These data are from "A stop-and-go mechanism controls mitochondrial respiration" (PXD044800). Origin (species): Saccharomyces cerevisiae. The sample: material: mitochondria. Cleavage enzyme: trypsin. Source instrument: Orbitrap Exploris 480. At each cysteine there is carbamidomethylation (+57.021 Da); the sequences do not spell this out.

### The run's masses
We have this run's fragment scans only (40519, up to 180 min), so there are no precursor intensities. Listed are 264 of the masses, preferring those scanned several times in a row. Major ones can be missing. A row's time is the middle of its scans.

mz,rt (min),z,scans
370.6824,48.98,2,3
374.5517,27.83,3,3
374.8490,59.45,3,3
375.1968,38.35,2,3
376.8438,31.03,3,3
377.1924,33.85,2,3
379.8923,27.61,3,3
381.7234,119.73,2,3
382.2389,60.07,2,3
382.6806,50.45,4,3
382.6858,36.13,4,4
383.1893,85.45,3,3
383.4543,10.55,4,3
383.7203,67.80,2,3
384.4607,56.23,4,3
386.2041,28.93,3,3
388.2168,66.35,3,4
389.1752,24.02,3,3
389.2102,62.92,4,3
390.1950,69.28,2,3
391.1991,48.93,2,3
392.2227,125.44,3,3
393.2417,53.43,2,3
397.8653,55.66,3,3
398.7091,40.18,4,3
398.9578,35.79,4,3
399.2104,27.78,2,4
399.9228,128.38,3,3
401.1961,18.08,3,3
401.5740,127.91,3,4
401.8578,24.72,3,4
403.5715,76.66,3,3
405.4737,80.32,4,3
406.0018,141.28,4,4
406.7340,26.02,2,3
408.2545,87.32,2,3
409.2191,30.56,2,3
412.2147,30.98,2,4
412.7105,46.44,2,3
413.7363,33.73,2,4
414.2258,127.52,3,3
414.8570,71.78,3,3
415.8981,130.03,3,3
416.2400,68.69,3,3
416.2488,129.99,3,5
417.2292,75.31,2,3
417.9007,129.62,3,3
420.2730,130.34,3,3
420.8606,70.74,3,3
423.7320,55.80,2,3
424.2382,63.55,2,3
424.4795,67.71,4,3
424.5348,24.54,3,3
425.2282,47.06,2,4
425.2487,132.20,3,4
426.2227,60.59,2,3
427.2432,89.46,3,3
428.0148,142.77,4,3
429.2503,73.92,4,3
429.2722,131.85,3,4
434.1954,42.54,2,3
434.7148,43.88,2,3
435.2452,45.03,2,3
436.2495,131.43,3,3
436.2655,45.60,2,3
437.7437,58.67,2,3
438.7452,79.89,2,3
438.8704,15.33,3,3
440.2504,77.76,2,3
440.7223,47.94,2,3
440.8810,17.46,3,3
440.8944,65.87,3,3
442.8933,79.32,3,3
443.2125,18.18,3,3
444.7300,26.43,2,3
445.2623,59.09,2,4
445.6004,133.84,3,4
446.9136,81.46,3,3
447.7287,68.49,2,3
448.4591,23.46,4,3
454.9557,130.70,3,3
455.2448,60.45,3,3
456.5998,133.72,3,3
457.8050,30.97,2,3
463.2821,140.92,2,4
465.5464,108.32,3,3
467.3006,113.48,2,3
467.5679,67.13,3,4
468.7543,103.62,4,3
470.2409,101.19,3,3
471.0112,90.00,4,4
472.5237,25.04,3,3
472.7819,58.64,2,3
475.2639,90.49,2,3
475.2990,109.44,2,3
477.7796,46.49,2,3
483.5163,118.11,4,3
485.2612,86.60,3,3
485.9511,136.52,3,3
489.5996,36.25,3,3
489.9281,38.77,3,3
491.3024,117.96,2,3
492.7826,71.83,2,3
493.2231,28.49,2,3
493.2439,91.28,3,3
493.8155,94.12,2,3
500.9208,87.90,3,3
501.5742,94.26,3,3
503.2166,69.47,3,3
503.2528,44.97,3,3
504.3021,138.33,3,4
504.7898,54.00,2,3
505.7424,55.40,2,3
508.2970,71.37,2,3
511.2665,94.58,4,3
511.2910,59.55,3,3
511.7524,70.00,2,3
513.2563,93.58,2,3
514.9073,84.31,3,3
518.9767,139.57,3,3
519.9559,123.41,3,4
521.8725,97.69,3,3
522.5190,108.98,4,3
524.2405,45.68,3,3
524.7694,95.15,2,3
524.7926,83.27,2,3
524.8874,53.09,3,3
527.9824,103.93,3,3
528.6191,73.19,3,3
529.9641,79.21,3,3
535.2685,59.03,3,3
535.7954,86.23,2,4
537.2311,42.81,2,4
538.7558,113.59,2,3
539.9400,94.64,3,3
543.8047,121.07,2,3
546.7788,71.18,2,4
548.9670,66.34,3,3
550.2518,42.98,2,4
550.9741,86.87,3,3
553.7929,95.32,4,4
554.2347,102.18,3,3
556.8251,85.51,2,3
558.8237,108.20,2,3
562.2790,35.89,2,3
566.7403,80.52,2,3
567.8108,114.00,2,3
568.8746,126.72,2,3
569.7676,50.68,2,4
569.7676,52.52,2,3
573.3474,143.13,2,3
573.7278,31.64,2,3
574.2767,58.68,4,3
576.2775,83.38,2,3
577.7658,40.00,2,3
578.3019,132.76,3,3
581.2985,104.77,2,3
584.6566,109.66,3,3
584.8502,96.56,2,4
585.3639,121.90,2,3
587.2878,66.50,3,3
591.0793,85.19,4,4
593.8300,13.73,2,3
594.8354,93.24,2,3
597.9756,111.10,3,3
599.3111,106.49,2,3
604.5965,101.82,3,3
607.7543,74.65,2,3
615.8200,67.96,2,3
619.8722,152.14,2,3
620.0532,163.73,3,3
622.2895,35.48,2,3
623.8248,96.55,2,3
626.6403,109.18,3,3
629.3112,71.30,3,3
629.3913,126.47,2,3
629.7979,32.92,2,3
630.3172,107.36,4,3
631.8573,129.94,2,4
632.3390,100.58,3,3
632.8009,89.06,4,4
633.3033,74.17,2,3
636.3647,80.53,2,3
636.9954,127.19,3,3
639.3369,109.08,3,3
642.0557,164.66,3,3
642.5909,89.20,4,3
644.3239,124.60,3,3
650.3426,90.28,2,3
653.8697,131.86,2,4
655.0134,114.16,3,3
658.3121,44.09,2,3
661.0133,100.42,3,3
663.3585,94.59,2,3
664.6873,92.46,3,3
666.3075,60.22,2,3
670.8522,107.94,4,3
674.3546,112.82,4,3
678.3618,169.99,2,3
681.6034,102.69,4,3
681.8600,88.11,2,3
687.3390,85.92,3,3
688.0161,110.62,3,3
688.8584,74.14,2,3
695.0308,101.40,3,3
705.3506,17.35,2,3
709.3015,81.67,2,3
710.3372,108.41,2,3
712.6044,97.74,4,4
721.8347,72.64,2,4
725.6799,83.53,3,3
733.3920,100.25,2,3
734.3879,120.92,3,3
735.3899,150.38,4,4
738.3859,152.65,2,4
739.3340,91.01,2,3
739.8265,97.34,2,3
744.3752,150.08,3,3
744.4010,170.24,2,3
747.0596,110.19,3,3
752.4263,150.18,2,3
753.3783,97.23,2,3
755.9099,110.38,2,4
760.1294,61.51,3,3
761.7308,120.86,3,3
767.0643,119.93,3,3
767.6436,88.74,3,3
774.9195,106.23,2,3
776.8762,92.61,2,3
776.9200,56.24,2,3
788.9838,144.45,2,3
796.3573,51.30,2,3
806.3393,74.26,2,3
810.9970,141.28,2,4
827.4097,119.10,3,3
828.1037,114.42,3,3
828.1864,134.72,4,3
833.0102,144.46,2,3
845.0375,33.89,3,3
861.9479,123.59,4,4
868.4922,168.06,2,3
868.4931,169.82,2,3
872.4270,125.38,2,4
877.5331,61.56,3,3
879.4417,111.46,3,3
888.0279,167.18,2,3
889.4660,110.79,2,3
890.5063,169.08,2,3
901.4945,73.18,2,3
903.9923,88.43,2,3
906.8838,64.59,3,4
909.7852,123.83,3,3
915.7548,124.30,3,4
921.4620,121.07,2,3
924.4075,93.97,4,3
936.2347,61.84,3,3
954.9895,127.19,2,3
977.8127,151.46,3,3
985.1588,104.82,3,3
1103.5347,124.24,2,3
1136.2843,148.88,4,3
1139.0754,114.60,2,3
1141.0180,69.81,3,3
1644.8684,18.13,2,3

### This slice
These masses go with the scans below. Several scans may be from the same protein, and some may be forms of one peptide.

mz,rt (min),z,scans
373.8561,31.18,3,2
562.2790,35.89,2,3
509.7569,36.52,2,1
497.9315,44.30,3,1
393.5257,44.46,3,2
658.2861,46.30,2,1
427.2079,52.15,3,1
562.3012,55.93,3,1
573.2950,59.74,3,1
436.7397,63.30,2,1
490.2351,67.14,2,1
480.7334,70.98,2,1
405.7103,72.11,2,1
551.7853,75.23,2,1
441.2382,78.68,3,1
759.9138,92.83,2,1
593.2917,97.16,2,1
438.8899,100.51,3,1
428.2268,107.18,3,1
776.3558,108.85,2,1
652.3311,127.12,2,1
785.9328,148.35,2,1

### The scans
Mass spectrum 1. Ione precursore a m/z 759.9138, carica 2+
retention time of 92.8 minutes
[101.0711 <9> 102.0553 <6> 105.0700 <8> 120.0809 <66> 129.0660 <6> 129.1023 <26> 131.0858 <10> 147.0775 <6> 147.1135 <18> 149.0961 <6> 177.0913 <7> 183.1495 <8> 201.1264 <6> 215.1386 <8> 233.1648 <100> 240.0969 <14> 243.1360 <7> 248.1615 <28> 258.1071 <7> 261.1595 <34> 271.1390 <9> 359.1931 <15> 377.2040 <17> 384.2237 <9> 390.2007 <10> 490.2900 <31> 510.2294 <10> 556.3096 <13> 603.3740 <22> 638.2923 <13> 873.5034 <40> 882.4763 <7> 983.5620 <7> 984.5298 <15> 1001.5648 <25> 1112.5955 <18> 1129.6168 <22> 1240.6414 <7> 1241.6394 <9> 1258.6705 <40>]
Possible peptides:
- FLEQQNK[Formyl]LLETK (prob. 0.90)
Interpreted peaks:
ion	m/z
a2	233.1648
F immonium	120.0809
y7	873.5034
y10	1258.6705
b2	261.1595
y4	490.2900
y2	248.1615
y1-18	129.1023
y8	1001.5648
y5	603.3740
y9	1129.6168
y1	147.1135
y9-17	1112.5955
y3	377.2040
y8-17	984.5298
y3-18	359.1931
internal EQ-18	240.0969
y9-18^2	556.3096
b3	390.2007
y10-17	1241.6394
Q immonium	101.0711
internal NK[Formyl]L	384.2237
internal NK[Formyl]	271.1390
internal LE-28	215.1386
y10-18	1240.6414
internal EQ	258.1071
y8-18	983.5620
internal LE	243.1360
E immonium	102.0553

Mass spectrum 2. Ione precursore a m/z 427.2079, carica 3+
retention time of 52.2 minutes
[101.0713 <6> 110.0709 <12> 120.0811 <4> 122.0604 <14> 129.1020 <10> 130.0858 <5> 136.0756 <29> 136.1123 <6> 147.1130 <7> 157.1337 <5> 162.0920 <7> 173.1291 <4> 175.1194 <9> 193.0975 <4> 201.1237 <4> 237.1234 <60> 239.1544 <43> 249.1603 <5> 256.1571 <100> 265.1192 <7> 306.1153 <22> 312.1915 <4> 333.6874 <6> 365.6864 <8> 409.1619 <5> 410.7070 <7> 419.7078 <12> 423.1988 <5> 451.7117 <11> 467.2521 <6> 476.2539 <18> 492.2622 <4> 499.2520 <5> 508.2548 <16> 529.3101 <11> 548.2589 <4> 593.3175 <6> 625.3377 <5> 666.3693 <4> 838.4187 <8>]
Possible peptides:
- TYLGDHTM[Oxidation]AVR (prob. 0.99)
Protein: Cytochrome c oxidase subunit 3 (COX3, P00420)
Interpreted peaks:
ion	m/z
a2	237.1234
Y immonium	136.0756
y9-64^2	476.2539
y9^2	508.2548
H immonium	110.0709
y5-64	529.3101
y8^2	451.7117
y1	175.1194
y8-64	838.4187
y6^2	365.6864
b2	265.1192
y6-64^2	333.6874
y7^2	423.1988
y9-18^2	499.2520
y4	492.2622
y6-64	666.3693

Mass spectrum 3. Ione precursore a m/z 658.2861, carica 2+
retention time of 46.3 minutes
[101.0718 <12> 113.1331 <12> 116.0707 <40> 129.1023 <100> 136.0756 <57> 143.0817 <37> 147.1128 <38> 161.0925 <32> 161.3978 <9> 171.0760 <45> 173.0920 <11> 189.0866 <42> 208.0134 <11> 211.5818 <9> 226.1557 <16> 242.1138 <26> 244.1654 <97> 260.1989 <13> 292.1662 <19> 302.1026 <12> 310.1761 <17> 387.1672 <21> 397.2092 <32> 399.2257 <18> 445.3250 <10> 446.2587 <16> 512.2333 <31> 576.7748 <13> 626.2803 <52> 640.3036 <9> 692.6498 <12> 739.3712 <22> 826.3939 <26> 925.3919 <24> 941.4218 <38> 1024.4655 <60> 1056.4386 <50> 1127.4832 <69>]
Possible peptides:
- STADDSLNN[Deamidated]SYK (prob. 0.95)
Protein: Mitochondrial genome maintenance protein MGM101 (MGM101, P32787)
Interpreted peaks:
ion	m/z
y1-18	129.1023
y10	1127.4832
Y immonium	136.0756
y5	626.2803
y9	1056.4386
b2-18	171.0760
b2	189.0866
y8	941.4218
y1	147.1128
y3	397.2092
a2	161.0925
y4	512.2333
b3-18	242.1138
y7	826.3939
y6	739.3712
y2-18	292.1662
y2	310.1761
internal TA	173.0920

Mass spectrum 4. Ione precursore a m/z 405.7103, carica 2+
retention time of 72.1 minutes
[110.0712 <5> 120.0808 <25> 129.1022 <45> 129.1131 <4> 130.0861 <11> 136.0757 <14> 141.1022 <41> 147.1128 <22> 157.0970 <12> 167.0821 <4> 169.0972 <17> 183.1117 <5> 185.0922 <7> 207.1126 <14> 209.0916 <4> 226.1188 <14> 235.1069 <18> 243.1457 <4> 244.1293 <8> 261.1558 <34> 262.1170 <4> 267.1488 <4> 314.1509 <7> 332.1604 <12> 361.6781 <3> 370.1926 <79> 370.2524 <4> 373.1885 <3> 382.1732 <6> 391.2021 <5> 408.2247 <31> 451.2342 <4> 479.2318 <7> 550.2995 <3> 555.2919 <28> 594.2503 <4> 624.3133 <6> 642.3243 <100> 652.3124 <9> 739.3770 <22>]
Possible peptides:
- APSFFNK (prob. 0.99)
Protein: Uncharacterized protein YNR040W (YNR040W, P53736)
Interpreted peaks:
ion	m/z
y5	642.3243
y6^2	370.1926
y1-18	129.1022
a2	141.1022
y2	261.1558
y3	408.2247
y4	555.2919
F immonium	120.0808
y6	739.3770
y1	147.1128
internal SF	235.1069
b2	169.0972
internal SF-28	207.1126
internal PSF	332.1604
internal PS-28	157.0970
y1-17	130.0861
y2-17	244.1293
internal PSFF	479.2318
internal PS	185.0922
internal PSF-18	314.1509
y5-18	624.3133
internal SFF	382.1732
y3-17	391.2021
internal PS-18	167.0821
y2-18	243.1457
internal FN	262.1170
y6-17^2	361.6781

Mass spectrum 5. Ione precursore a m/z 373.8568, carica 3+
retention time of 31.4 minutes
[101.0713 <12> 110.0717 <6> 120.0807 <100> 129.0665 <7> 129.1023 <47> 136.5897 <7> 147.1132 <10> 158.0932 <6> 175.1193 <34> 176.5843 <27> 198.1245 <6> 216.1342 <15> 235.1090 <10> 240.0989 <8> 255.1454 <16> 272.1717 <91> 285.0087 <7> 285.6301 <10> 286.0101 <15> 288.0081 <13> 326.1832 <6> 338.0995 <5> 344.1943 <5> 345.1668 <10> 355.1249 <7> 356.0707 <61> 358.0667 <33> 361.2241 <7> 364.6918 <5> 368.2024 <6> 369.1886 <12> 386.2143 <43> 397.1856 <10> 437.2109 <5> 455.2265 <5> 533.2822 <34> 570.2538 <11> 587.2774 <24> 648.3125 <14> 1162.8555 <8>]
Possible peptides:
- SKQQDFNPR (prob. 0.95)
Protein: Inner membrane mitoribosome receptor MBA1, mitochondrial (MBA1, P38300)
Interpreted peaks:
ion	m/z
F immonium	120.0807
y2	272.1717
y3	386.2143
y1	175.1193
y4	533.2822
b5	587.2774
y2-17	255.1454
b2	216.1342
y5	648.3125
Q immonium	101.0713
y3-17	369.1886
b5-17	570.2538
b5-17^2	285.6301
y2^2	136.5897
y1-17	158.0932
b2-18	198.1245
b3-18	326.1832
y3-18	368.2024
b4-17	455.2265
b3	344.1943

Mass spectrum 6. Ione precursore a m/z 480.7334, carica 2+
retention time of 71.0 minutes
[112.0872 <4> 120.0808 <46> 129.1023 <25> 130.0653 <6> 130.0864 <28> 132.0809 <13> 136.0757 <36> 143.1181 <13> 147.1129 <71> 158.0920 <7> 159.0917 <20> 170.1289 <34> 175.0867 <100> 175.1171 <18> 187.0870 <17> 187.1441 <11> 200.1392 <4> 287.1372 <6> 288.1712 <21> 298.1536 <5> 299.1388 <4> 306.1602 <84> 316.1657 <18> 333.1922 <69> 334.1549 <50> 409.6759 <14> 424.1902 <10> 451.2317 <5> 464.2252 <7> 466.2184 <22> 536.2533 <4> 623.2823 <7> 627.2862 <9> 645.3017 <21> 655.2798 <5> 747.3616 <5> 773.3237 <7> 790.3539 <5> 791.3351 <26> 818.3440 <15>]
Possible peptides: not identified

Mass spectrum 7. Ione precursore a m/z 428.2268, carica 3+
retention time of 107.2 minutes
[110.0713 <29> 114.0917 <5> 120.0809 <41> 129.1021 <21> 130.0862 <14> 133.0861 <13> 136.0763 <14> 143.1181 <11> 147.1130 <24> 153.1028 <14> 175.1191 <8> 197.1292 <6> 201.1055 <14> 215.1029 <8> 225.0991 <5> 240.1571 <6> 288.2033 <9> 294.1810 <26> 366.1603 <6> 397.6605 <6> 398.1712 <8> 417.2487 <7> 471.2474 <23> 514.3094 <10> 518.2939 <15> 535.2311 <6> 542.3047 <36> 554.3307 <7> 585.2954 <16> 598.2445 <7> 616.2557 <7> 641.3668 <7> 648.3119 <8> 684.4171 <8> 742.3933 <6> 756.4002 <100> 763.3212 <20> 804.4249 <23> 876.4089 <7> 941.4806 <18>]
Possible peptides:
- IPMHSYFIFK (prob. 0.99)
Protein: Intron-encoded RNA maturase bI4 (BI4, P03879) (or a close relative)
Interpreted peaks:
ion	m/z
F immonium	120.0809
H immonium	110.0713
y2	294.1810
y1	147.1130
y7^2	471.2474
y6	804.4249
y1-18	129.1021
internal PMHSYF	763.3212
y7	941.4806
y9^2	585.2954
y1-17	130.0862
Y immonium	136.0763
internal SYF	398.1712
y4	554.3307
b7	876.4089
internal PMHSY	616.2557
internal HSYF	535.2311
internal PMH	366.1603

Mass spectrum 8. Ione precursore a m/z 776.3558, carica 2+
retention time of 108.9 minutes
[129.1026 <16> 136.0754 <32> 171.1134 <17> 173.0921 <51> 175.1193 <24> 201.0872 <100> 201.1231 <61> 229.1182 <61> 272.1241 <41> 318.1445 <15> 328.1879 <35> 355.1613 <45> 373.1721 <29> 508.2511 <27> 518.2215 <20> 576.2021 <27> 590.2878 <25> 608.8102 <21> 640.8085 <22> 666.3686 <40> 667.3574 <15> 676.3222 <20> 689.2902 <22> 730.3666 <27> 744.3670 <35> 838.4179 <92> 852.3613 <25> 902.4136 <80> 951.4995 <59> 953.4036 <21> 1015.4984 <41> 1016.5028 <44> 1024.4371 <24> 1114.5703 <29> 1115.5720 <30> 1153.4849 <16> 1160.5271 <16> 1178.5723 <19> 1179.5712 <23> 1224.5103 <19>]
Possible peptides:
- DIVAEATYLGDH[Oxidation]TM (prob. 0.75)
- DIVAEATYLGDHTM[Oxidation] (prob. 0.25)
Positional isomers that this scan does not fully resolve.
Protein: Cytochrome c oxidase subunit 3 (COX3, P00420)
Interpreted peaks (first sequence):
ion	m/z
b2	229.1182
a2	201.1231
b10-18+i	1016.5028
internal AEA	272.1241
b10-18	1015.4984
b3	328.1879
Y immonium	136.0754
internal AEAT	373.1721
y5	576.2021
y7	852.3613
y9	1024.4371
y6	689.2902
y8	953.4036
y11	1224.5103
y10	1153.4849

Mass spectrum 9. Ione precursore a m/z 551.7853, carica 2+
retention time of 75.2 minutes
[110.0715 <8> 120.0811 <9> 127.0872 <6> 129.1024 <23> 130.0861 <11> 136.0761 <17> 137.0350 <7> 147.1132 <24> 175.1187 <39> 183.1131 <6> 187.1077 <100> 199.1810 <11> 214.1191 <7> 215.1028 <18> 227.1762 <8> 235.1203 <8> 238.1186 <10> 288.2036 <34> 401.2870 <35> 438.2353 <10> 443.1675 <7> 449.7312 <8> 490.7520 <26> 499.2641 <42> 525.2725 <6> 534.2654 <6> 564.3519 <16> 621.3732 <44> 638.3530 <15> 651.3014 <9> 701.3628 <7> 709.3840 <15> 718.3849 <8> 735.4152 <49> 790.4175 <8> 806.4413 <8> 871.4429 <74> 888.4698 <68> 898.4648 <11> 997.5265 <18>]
Possible peptides:
- DVH[Oxidation]NGYILR (prob. 0.90)
Protein: Intron-encoded RNA maturase bI4 (BI4, P03879) (or a close relative)
Interpreted peaks:
ion	m/z
a2	187.1077
y7-17	871.4429
y7	888.4698
y6	735.4152
y5	621.3732
y1	175.1187
y3	401.2870
y2	288.2036
b2	215.1028
Y immonium	136.0761
y4	564.3519
internal IL-28	199.1810
internal IL	227.1762
y6-17	718.3849
H immonium	110.0715

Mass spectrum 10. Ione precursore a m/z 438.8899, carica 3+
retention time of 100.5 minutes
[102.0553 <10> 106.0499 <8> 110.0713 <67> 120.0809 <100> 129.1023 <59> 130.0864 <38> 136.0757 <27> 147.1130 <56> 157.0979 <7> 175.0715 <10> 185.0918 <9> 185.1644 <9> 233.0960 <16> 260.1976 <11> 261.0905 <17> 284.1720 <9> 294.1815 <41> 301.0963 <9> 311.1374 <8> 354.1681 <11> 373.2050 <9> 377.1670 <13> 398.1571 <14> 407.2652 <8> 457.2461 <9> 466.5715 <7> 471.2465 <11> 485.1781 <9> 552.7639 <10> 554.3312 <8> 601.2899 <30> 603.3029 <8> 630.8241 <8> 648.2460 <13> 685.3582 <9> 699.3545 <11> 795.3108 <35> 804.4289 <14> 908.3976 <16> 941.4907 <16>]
Relative to scan 7, this peptide measures about 31.99 Da heavier. The peaks in common include scan 7's y1, y2, y4, y6, y7 and y7^2. Moved by the same mass, divided by the ion's charge: that scan's b7 to 908.3976, y9^2 to 601.2899.
Possible peptides:
- IPM[Dioxidation]HSYFIFK (prob. 0.90)
Protein: Intron-encoded RNA maturase bI4 (BI4, P03879) (or a close relative)
Interpreted peaks:
ion	m/z
F immonium	120.0809
H immonium	110.0713
y1-18	129.1023
y1	147.1130
y2	294.1815
y1-17	130.0864
internal PM[Dioxidation]HSYF	795.3108
y9^2	601.2899
Y immonium	136.0757
internal PM[Dioxidation]	261.0905
y7	941.4907
b7	908.3976
internal PM[Dioxidation]-28	233.0960
y6	804.4289
internal PM[Dioxidation]HSY	648.2460
y7^2	471.2465
y8^2	552.7639
internal PM[Dioxidation]HS	485.1781
internal M[Dioxidation]H	301.0963
y4	554.3312
internal YF	311.1374
y3	407.2652

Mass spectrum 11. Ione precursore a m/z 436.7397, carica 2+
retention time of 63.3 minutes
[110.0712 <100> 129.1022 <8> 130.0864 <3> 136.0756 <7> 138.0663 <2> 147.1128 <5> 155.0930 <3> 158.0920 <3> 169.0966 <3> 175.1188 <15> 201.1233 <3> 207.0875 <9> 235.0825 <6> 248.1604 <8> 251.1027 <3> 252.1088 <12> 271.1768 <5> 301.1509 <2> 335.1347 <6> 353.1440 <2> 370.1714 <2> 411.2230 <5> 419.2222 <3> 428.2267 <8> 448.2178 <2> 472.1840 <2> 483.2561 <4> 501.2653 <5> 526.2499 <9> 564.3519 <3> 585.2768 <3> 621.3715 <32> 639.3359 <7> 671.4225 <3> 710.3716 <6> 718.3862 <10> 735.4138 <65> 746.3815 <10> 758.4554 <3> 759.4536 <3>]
Against scan 9, the neutral mass is about 230.09 Da lighter. The peaks in common include that scan's y1, y4, y5 and y6.
Possible peptides:
- HNGYILR (prob. 0.99)
Protein: Intron-encoded RNA maturase bI4 (BI4, P03879) (or a close relative)
Interpreted peaks:
ion	m/z
H immonium	110.0712
y6	735.4138
y5	621.3715
y1	175.1188
b2	252.1088
y6-17	718.3862
parent-17^2	428.2267
Y immonium	136.0756
b2-17	235.0825
internal NGY	335.1347
y2-17	271.1768
y4	564.3519
b5	585.2768
y1-17	158.0920
internal NGYI	448.2178

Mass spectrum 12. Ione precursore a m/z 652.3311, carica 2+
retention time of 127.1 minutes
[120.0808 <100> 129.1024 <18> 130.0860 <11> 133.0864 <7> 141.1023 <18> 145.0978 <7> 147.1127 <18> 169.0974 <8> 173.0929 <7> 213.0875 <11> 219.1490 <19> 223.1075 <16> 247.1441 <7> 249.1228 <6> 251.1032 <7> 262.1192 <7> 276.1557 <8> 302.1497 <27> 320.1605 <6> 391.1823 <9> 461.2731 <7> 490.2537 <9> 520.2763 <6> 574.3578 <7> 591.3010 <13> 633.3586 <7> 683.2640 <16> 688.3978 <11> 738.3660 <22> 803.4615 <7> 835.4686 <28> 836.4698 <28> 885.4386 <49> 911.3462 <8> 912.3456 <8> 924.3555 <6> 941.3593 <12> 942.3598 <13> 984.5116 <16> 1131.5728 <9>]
Possible peptides:
- ATFVFFTVDEK (prob. 0.99)
Protein: Uncharacterized protein YNR040W (YNR040W, P53736)
Interpreted peaks:
ion	m/z
F immonium	120.0808
y7	885.4386
b3-18	302.1497
y6	738.3660
internal FV-28	219.1490
y1-18	129.1024
y1	147.1127
y8	984.5116
y5	591.3010
y1-17	130.0860
y9	1131.5728
y4	490.2537
y3	391.1823
y2	276.1557
internal FV	247.1441
b2	173.0929
a2	145.0978
b3	320.1605
internal TF	249.1228

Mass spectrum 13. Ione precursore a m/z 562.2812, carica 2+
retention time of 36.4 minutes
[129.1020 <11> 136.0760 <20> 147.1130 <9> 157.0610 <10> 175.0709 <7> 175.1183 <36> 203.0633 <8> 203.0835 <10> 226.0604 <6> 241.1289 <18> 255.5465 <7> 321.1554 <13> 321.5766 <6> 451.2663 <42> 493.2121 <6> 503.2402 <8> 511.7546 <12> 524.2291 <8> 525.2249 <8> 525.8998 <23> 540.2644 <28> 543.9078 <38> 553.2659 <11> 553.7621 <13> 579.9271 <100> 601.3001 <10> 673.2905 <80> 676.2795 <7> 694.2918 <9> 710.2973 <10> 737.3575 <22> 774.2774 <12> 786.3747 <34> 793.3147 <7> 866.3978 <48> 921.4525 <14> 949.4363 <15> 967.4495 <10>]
Possible peptides:
- TREGNDLYR (prob. 0.90)
Protein: ATP synthase subunit beta, mitochondrial (ATP2, P00830)
Interpreted peaks:
ion	m/z
b6	673.2905
y7	866.3978
y3	451.2663
y1	175.1183
b7	786.3747
y6	737.3575
Y immonium	136.0760
b2-17	241.1289
b8	949.4363
parent-17^2	553.7621
y2-17	321.1554
y8^2	511.7546
y8-17^2	503.2402

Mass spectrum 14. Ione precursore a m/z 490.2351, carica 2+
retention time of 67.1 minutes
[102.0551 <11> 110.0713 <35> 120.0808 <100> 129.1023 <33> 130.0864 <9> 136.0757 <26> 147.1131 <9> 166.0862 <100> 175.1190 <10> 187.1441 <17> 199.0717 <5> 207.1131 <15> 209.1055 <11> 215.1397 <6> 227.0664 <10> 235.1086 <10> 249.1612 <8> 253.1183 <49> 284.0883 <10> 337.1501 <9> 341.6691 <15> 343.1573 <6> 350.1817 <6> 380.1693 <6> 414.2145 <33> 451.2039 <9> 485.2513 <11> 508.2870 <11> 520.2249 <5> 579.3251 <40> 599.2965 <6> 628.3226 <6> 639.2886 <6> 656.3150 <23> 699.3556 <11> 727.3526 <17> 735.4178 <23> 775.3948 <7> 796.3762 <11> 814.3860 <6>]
Possible peptides:
- YLHANGASF (prob. 0.99)
Protein: Intron-encoded RNA maturase bI4 (BI4, P03879) (or a close relative)
Interpreted peaks:
ion	m/z
F immonium	120.0808
y1	166.0862
y2	253.1183
H immonium	110.0713
b3	414.2145
Y immonium	136.0757
b6	656.3150
b7	727.3526
b4	485.2513
b8-18	796.3762
internal HA	209.1055
a7	699.3556
y2-18	235.1086
a2	249.1612
internal HANG	380.1693
b5	599.2965
b8	814.3860
b6-17	639.2886
y7-18^2	343.1573
a6	628.3226

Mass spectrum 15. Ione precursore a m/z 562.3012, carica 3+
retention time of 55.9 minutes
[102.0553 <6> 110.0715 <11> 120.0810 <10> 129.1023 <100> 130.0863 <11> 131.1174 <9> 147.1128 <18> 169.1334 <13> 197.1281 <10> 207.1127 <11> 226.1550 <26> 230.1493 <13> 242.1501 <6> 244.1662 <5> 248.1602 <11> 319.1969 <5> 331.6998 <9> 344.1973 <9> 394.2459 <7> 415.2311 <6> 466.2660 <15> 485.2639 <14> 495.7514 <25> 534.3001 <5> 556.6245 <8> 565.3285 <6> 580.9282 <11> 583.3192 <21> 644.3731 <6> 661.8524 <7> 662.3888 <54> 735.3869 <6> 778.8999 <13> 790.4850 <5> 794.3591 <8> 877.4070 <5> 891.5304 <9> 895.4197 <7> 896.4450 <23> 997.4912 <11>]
Possible peptides:
- KSFNSTETKPVFATK (prob. 0.99)
Protein: Mitochondrial genome maintenance protein MGM101 (MGM101, P32787)
Interpreted peaks:
ion	m/z
y1-18	129.1023
y6	662.3888
internal KP	226.1550
y1	147.1128
y4	466.2660
y2-18	230.1493
internal PV-28	169.1334
y14^2	778.8999
y2	248.1602
y1-17	130.0863
internal PV	197.1281
F immonium	120.0810
y8	891.5304
internal PVF	344.1973
y6^2	331.6998
b7	794.3591
parent-17^3	556.6245
b8	895.4197
y12^2	661.8524
y13^2	735.3869
y5	565.3285
internal PVFA	415.2311
E immonium	102.0553
y6-18	644.3731
y7	790.4850
y3	319.1969
b8-18	877.4070

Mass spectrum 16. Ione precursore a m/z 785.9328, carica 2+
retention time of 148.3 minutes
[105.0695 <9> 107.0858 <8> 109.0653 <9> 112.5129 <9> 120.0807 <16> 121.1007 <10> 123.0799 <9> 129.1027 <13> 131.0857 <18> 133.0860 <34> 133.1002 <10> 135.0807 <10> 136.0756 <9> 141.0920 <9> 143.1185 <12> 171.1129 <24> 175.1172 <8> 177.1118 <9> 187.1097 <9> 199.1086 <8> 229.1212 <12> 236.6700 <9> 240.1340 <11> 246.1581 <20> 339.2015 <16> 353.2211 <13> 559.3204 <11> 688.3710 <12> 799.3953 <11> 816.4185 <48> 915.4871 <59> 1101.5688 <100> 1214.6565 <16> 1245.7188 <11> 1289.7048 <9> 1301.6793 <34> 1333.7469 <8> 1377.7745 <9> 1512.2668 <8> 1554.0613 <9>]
Possible peptides:
- GLVSLWVQEALEAR (prob. 0.99)
Protein: Inner membrane mitoribosome receptor MBA1, mitochondrial (MBA1, P38300)
Interpreted peaks:
ion	m/z
y9	1101.5688
y8	915.4871
y7	816.4185
y11	1301.6793
b2	171.1129
y2	246.1581
y10	1214.6565
b4-18	339.2015
y6	688.3710
a2	143.1185
y7-17	799.3953
y5	559.3204
internal VS	187.1097
y1	175.1172

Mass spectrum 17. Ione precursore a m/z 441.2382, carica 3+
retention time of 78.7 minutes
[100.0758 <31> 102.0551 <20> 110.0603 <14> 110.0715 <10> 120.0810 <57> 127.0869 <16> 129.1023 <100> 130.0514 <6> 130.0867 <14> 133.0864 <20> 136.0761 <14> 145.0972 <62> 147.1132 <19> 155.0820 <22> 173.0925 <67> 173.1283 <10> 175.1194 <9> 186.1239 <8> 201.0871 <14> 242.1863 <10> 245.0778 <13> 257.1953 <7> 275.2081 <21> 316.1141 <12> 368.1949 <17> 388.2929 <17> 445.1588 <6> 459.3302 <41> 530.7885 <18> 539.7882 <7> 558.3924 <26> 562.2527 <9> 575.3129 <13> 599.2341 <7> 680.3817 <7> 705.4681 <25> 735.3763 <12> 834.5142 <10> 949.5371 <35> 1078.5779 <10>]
Possible peptides:
- ATAEN[Deamidated]EFVALKK (prob. 0.99)
Interpreted peaks:
ion	m/z
y1-18	129.1023
b2	173.0925
a2	145.0972
F immonium	120.0810
y4	459.3302
y8	949.5371
y6	705.4681
b2-18	155.0820
y2	275.2081
E immonium	102.0551
y1	147.1132
y9-18^2	530.7885
y3	388.2929
internal AE	201.0871
y1-17	130.0867
internal EN[Deamidated]	245.0778
y10^2	575.3129
internal AEN[Deamidated]	316.1141
y7	834.5142
y9	1078.5779
internal LK	242.1863
y9^2	539.7882
b6-18	599.2341
internal AEN[Deamidated]E	445.1588

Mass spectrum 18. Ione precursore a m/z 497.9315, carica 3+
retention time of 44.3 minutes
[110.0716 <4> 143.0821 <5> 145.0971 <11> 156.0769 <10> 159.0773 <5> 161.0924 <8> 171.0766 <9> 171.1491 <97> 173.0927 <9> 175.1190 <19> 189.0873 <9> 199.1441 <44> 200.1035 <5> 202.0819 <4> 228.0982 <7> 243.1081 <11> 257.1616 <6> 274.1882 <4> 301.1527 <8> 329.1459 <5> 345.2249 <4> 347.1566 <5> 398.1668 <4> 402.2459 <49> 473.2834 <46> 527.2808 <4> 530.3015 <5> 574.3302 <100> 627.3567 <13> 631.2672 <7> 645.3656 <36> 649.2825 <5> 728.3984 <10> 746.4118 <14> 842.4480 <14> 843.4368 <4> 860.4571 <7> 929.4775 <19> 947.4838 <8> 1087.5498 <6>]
Possible peptides:
- VVSTGTSNTATAGAVR (prob. 0.99)
Protein: Mitochondrial genome maintenance protein MGM101 (MGM101, P32787)
Interpreted peaks:
ion	m/z
y6	574.3302
a2	171.1491
y4	402.2459
y5	473.2834
b2	199.1441
y7	645.3656
y1	175.1190
y10-18	929.4775
y9-18	842.4480
y8	746.4118
y7-18	627.3567
internal TA-28	145.0971
y8-18	728.3984
internal ST-18	171.0766
internal TA	173.0927
internal ST	189.0873
y10	947.4838
internal ST-28	161.0924
internal ATAG	301.1527
y9	860.4571
y2-17	257.1616
y12-18	1087.5498
internal TG	159.0773
internal AGA	200.1035
internal STGT	347.1566
y9-17	843.4368
b6-18	527.2808
internal SN	202.0819
y2	274.1882
y3	345.2249

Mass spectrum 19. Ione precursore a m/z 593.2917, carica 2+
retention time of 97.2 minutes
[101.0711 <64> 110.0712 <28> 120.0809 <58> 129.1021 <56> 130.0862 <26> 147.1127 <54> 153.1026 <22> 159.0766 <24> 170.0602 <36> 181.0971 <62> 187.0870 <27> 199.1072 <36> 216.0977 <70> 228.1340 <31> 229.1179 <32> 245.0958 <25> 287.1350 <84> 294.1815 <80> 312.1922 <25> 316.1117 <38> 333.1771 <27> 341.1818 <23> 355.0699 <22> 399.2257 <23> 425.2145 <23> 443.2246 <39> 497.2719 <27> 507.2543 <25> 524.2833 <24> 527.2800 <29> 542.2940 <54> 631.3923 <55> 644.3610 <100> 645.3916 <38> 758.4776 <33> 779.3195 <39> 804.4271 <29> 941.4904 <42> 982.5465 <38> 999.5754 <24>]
Compared with scan 7, the neutral mass is about 97.09 Da lighter. Shared peaks include scan 7's y1, y2, y6 and y7. Moved by the same mass: that scan's b7 to 779.3195 (b6 here).
Possible peptides:
- PM[Oxidation]HSYFIFK (prob. 0.98)
Protein: Intron-encoded RNA maturase bI4 (BI4, P03879) (or a close relative)
Interpreted peaks:
ion	m/z
y2	294.1815
b2-64	181.0971
F immonium	120.0809
y1-18	129.1021
y1	147.1127
y7	941.4904
b6	779.3195
y6	804.4271
H immonium	110.0712
y1-17	130.0862
b2	245.0958

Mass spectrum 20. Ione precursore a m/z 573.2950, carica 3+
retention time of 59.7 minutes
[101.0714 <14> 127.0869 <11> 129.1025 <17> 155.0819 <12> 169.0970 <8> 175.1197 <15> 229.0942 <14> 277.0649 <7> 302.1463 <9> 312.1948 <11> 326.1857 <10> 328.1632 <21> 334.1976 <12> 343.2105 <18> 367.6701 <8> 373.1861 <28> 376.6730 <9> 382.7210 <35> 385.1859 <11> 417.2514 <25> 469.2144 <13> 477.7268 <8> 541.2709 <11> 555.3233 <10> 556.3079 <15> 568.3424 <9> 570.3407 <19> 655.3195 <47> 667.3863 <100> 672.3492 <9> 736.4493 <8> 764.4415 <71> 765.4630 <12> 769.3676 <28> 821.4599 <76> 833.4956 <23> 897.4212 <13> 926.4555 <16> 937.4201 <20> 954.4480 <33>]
Possible peptides:
- [Acetyl]-SSRPANNQGPPNLPAR (prob. 0.99)
Protein: Pore membrane protein of 33 kDa (POM33, Q12164)
Interpreted peaks:
ion	m/z
y6	667.3863
y8	821.4599
y7	764.4415
b6	655.3195
y7^2	382.7210
b9	954.4480
b3	373.1861
b7	769.3676
b6^2	328.1632
b9-17	937.4201
y5	570.3407
y3	343.2105
y1	175.1197
Q immonium	101.0714
internal NN	229.0942
b8	897.4212
b9-17^2	469.2144
internal GP	155.0819
y6^2	334.1976
b7^2	385.1859
b5	541.2709
internal GP-28	127.0869
y3-17	326.1857
b7-17^2	376.6730
internal PA	169.0970
b9^2	477.7268

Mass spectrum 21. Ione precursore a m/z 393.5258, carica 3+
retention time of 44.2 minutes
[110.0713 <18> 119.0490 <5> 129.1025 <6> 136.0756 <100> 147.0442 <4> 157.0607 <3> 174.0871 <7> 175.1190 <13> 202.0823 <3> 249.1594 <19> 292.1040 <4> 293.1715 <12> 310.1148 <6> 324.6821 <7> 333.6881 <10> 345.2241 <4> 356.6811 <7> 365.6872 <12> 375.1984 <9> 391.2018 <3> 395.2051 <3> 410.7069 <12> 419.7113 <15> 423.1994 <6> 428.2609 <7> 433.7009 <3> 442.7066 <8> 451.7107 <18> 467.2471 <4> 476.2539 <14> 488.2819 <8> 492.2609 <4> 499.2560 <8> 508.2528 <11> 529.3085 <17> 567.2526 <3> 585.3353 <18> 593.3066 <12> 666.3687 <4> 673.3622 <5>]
Compared with scan 2, the neutral mass is about 101.05 Da lighter. Shared peaks include that scan's y1, y4, y6^2, y7^2, y8^2 and y9^2.
Possible peptides:
- YLGDHTM[Oxidation]AVR (prob. 0.99)
Protein: Cytochrome c oxidase subunit 3 (COX3, P00420)
Interpreted peaks:
ion	m/z
Y immonium	136.0756
a2	249.1594
y8^2	451.7107
H immonium	110.0713
y5-64	529.3085
y8-64^2	419.7113
y9-64^2	476.2539
y1	175.1190
y6^2	365.6872
y5	593.3066
y9^2	508.2528
y6-64^2	333.6881
y8-18^2	442.7066
y4-64	428.2609
y6-18^2	356.6811
internal GDH	310.1148
y7^2	423.1994
y3	345.2241
y4	492.2609
y6-64	666.3687
y7-64^2	391.2018

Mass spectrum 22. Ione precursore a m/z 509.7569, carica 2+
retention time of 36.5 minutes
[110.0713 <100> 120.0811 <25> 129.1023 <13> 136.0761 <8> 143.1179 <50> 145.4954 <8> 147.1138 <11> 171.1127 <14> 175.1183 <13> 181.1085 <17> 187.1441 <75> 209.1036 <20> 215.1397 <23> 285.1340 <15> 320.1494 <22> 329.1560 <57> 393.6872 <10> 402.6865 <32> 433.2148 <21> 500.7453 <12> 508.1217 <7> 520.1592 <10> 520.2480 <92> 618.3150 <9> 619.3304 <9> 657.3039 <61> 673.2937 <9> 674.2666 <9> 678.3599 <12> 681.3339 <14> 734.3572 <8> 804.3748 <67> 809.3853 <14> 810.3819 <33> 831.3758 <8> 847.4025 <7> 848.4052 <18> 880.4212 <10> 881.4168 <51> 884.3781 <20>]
Possible peptides:
- TLFHSGNSR (prob. 0.98)
Protein: Uncharacterized protein YNR040W (YNR040W, P53736)
Interpreted peaks:
ion	m/z
H immonium	110.0713
y5	520.2480
a2	187.1441
y7	804.3748
y6	657.3039
y6^2	329.1560
y7^2	402.6865
F immonium	120.0811
b2	215.1397
y6-18^2	320.1494
y4	433.2148
internal FH	285.1340
y1	175.1183
parent-18^2	500.7453
y7-18^2	393.6872

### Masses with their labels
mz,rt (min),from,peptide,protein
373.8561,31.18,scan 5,SKQQDFNPR,MBA1
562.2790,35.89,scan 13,TREGNDLYR,ATP2
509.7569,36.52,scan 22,TLFHSGNSR,YNR040W
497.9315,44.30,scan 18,VVSTGTSNTATAGAVR,MGM101
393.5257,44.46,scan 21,YLGDHTM[Oxidation]AVR,COX3
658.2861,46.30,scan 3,STADDSLNN[Deamidated]SYK,MGM101
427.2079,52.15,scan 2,TYLGDHTM[Oxidation]AVR,COX3
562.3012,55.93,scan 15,KSFNSTETKPVFATK,MGM101
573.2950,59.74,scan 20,[Acetyl]-SSRPANNQGPPNLPAR,POM33
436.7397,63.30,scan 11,HNGYILR,BI4 (or a close relative)
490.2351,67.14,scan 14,YLHANGASF,BI4 (or a close relative)
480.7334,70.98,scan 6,unknown,-
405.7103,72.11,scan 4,APSFFNK,YNR040W
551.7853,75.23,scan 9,DVH[Oxidation]NGYILR,BI4 (or a close relative)
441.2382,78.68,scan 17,ATAEN[Deamidated]EFVALKK,-
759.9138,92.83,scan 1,FLEQQNK[Formyl]LLETK,-
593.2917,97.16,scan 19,PM[Oxidation]HSYFIFK,BI4 (or a close relative)
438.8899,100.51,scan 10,IPM[Dioxidation]HSYFIFK,BI4 (or a close relative)
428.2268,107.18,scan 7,IPMHSYFIFK,BI4 (or a close relative)
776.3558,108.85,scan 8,DIVAEATYLGDH[Oxidation]TM (site uncertain),COX3
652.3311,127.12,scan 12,ATFVFFTVDEK,YNR040W
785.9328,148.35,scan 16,GLVSLWVQEALEAR,MBA1

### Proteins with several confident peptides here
- Scans 2, 8 and 21: 3 peptides of Cytochrome c oxidase subunit 3 (COX3, P00420). These scans cover residues 68-84 of its 269 residues.
- Scans 3, 15 and 18: 3 peptides of Mitochondrial genome maintenance protein MGM101 (MGM101, P32787). These scans cover residues 23-53 and 82-93 of its 269 residues.
- Scans 4, 12 and 22: 3 peptides of Uncharacterized protein YNR040W (YNR040W, P53736). These scans cover residues 174-191 and 238-246 of its 256 residues.
- Scans 5 and 16: 2 peptides of Inner membrane mitoribosome receptor MBA1, mitochondrial (MBA1, P38300). These scans cover residues 46-54 and 140-153 of its 278 residues.
- Scans 7, 9, 10, 11, 14 and 19: 5 peptides of Intron-encoded RNA maturase bI4 (BI4, P03879). These scans cover residues 71-88 and 219-228 of its 638 residues. Each could also come from a close relative.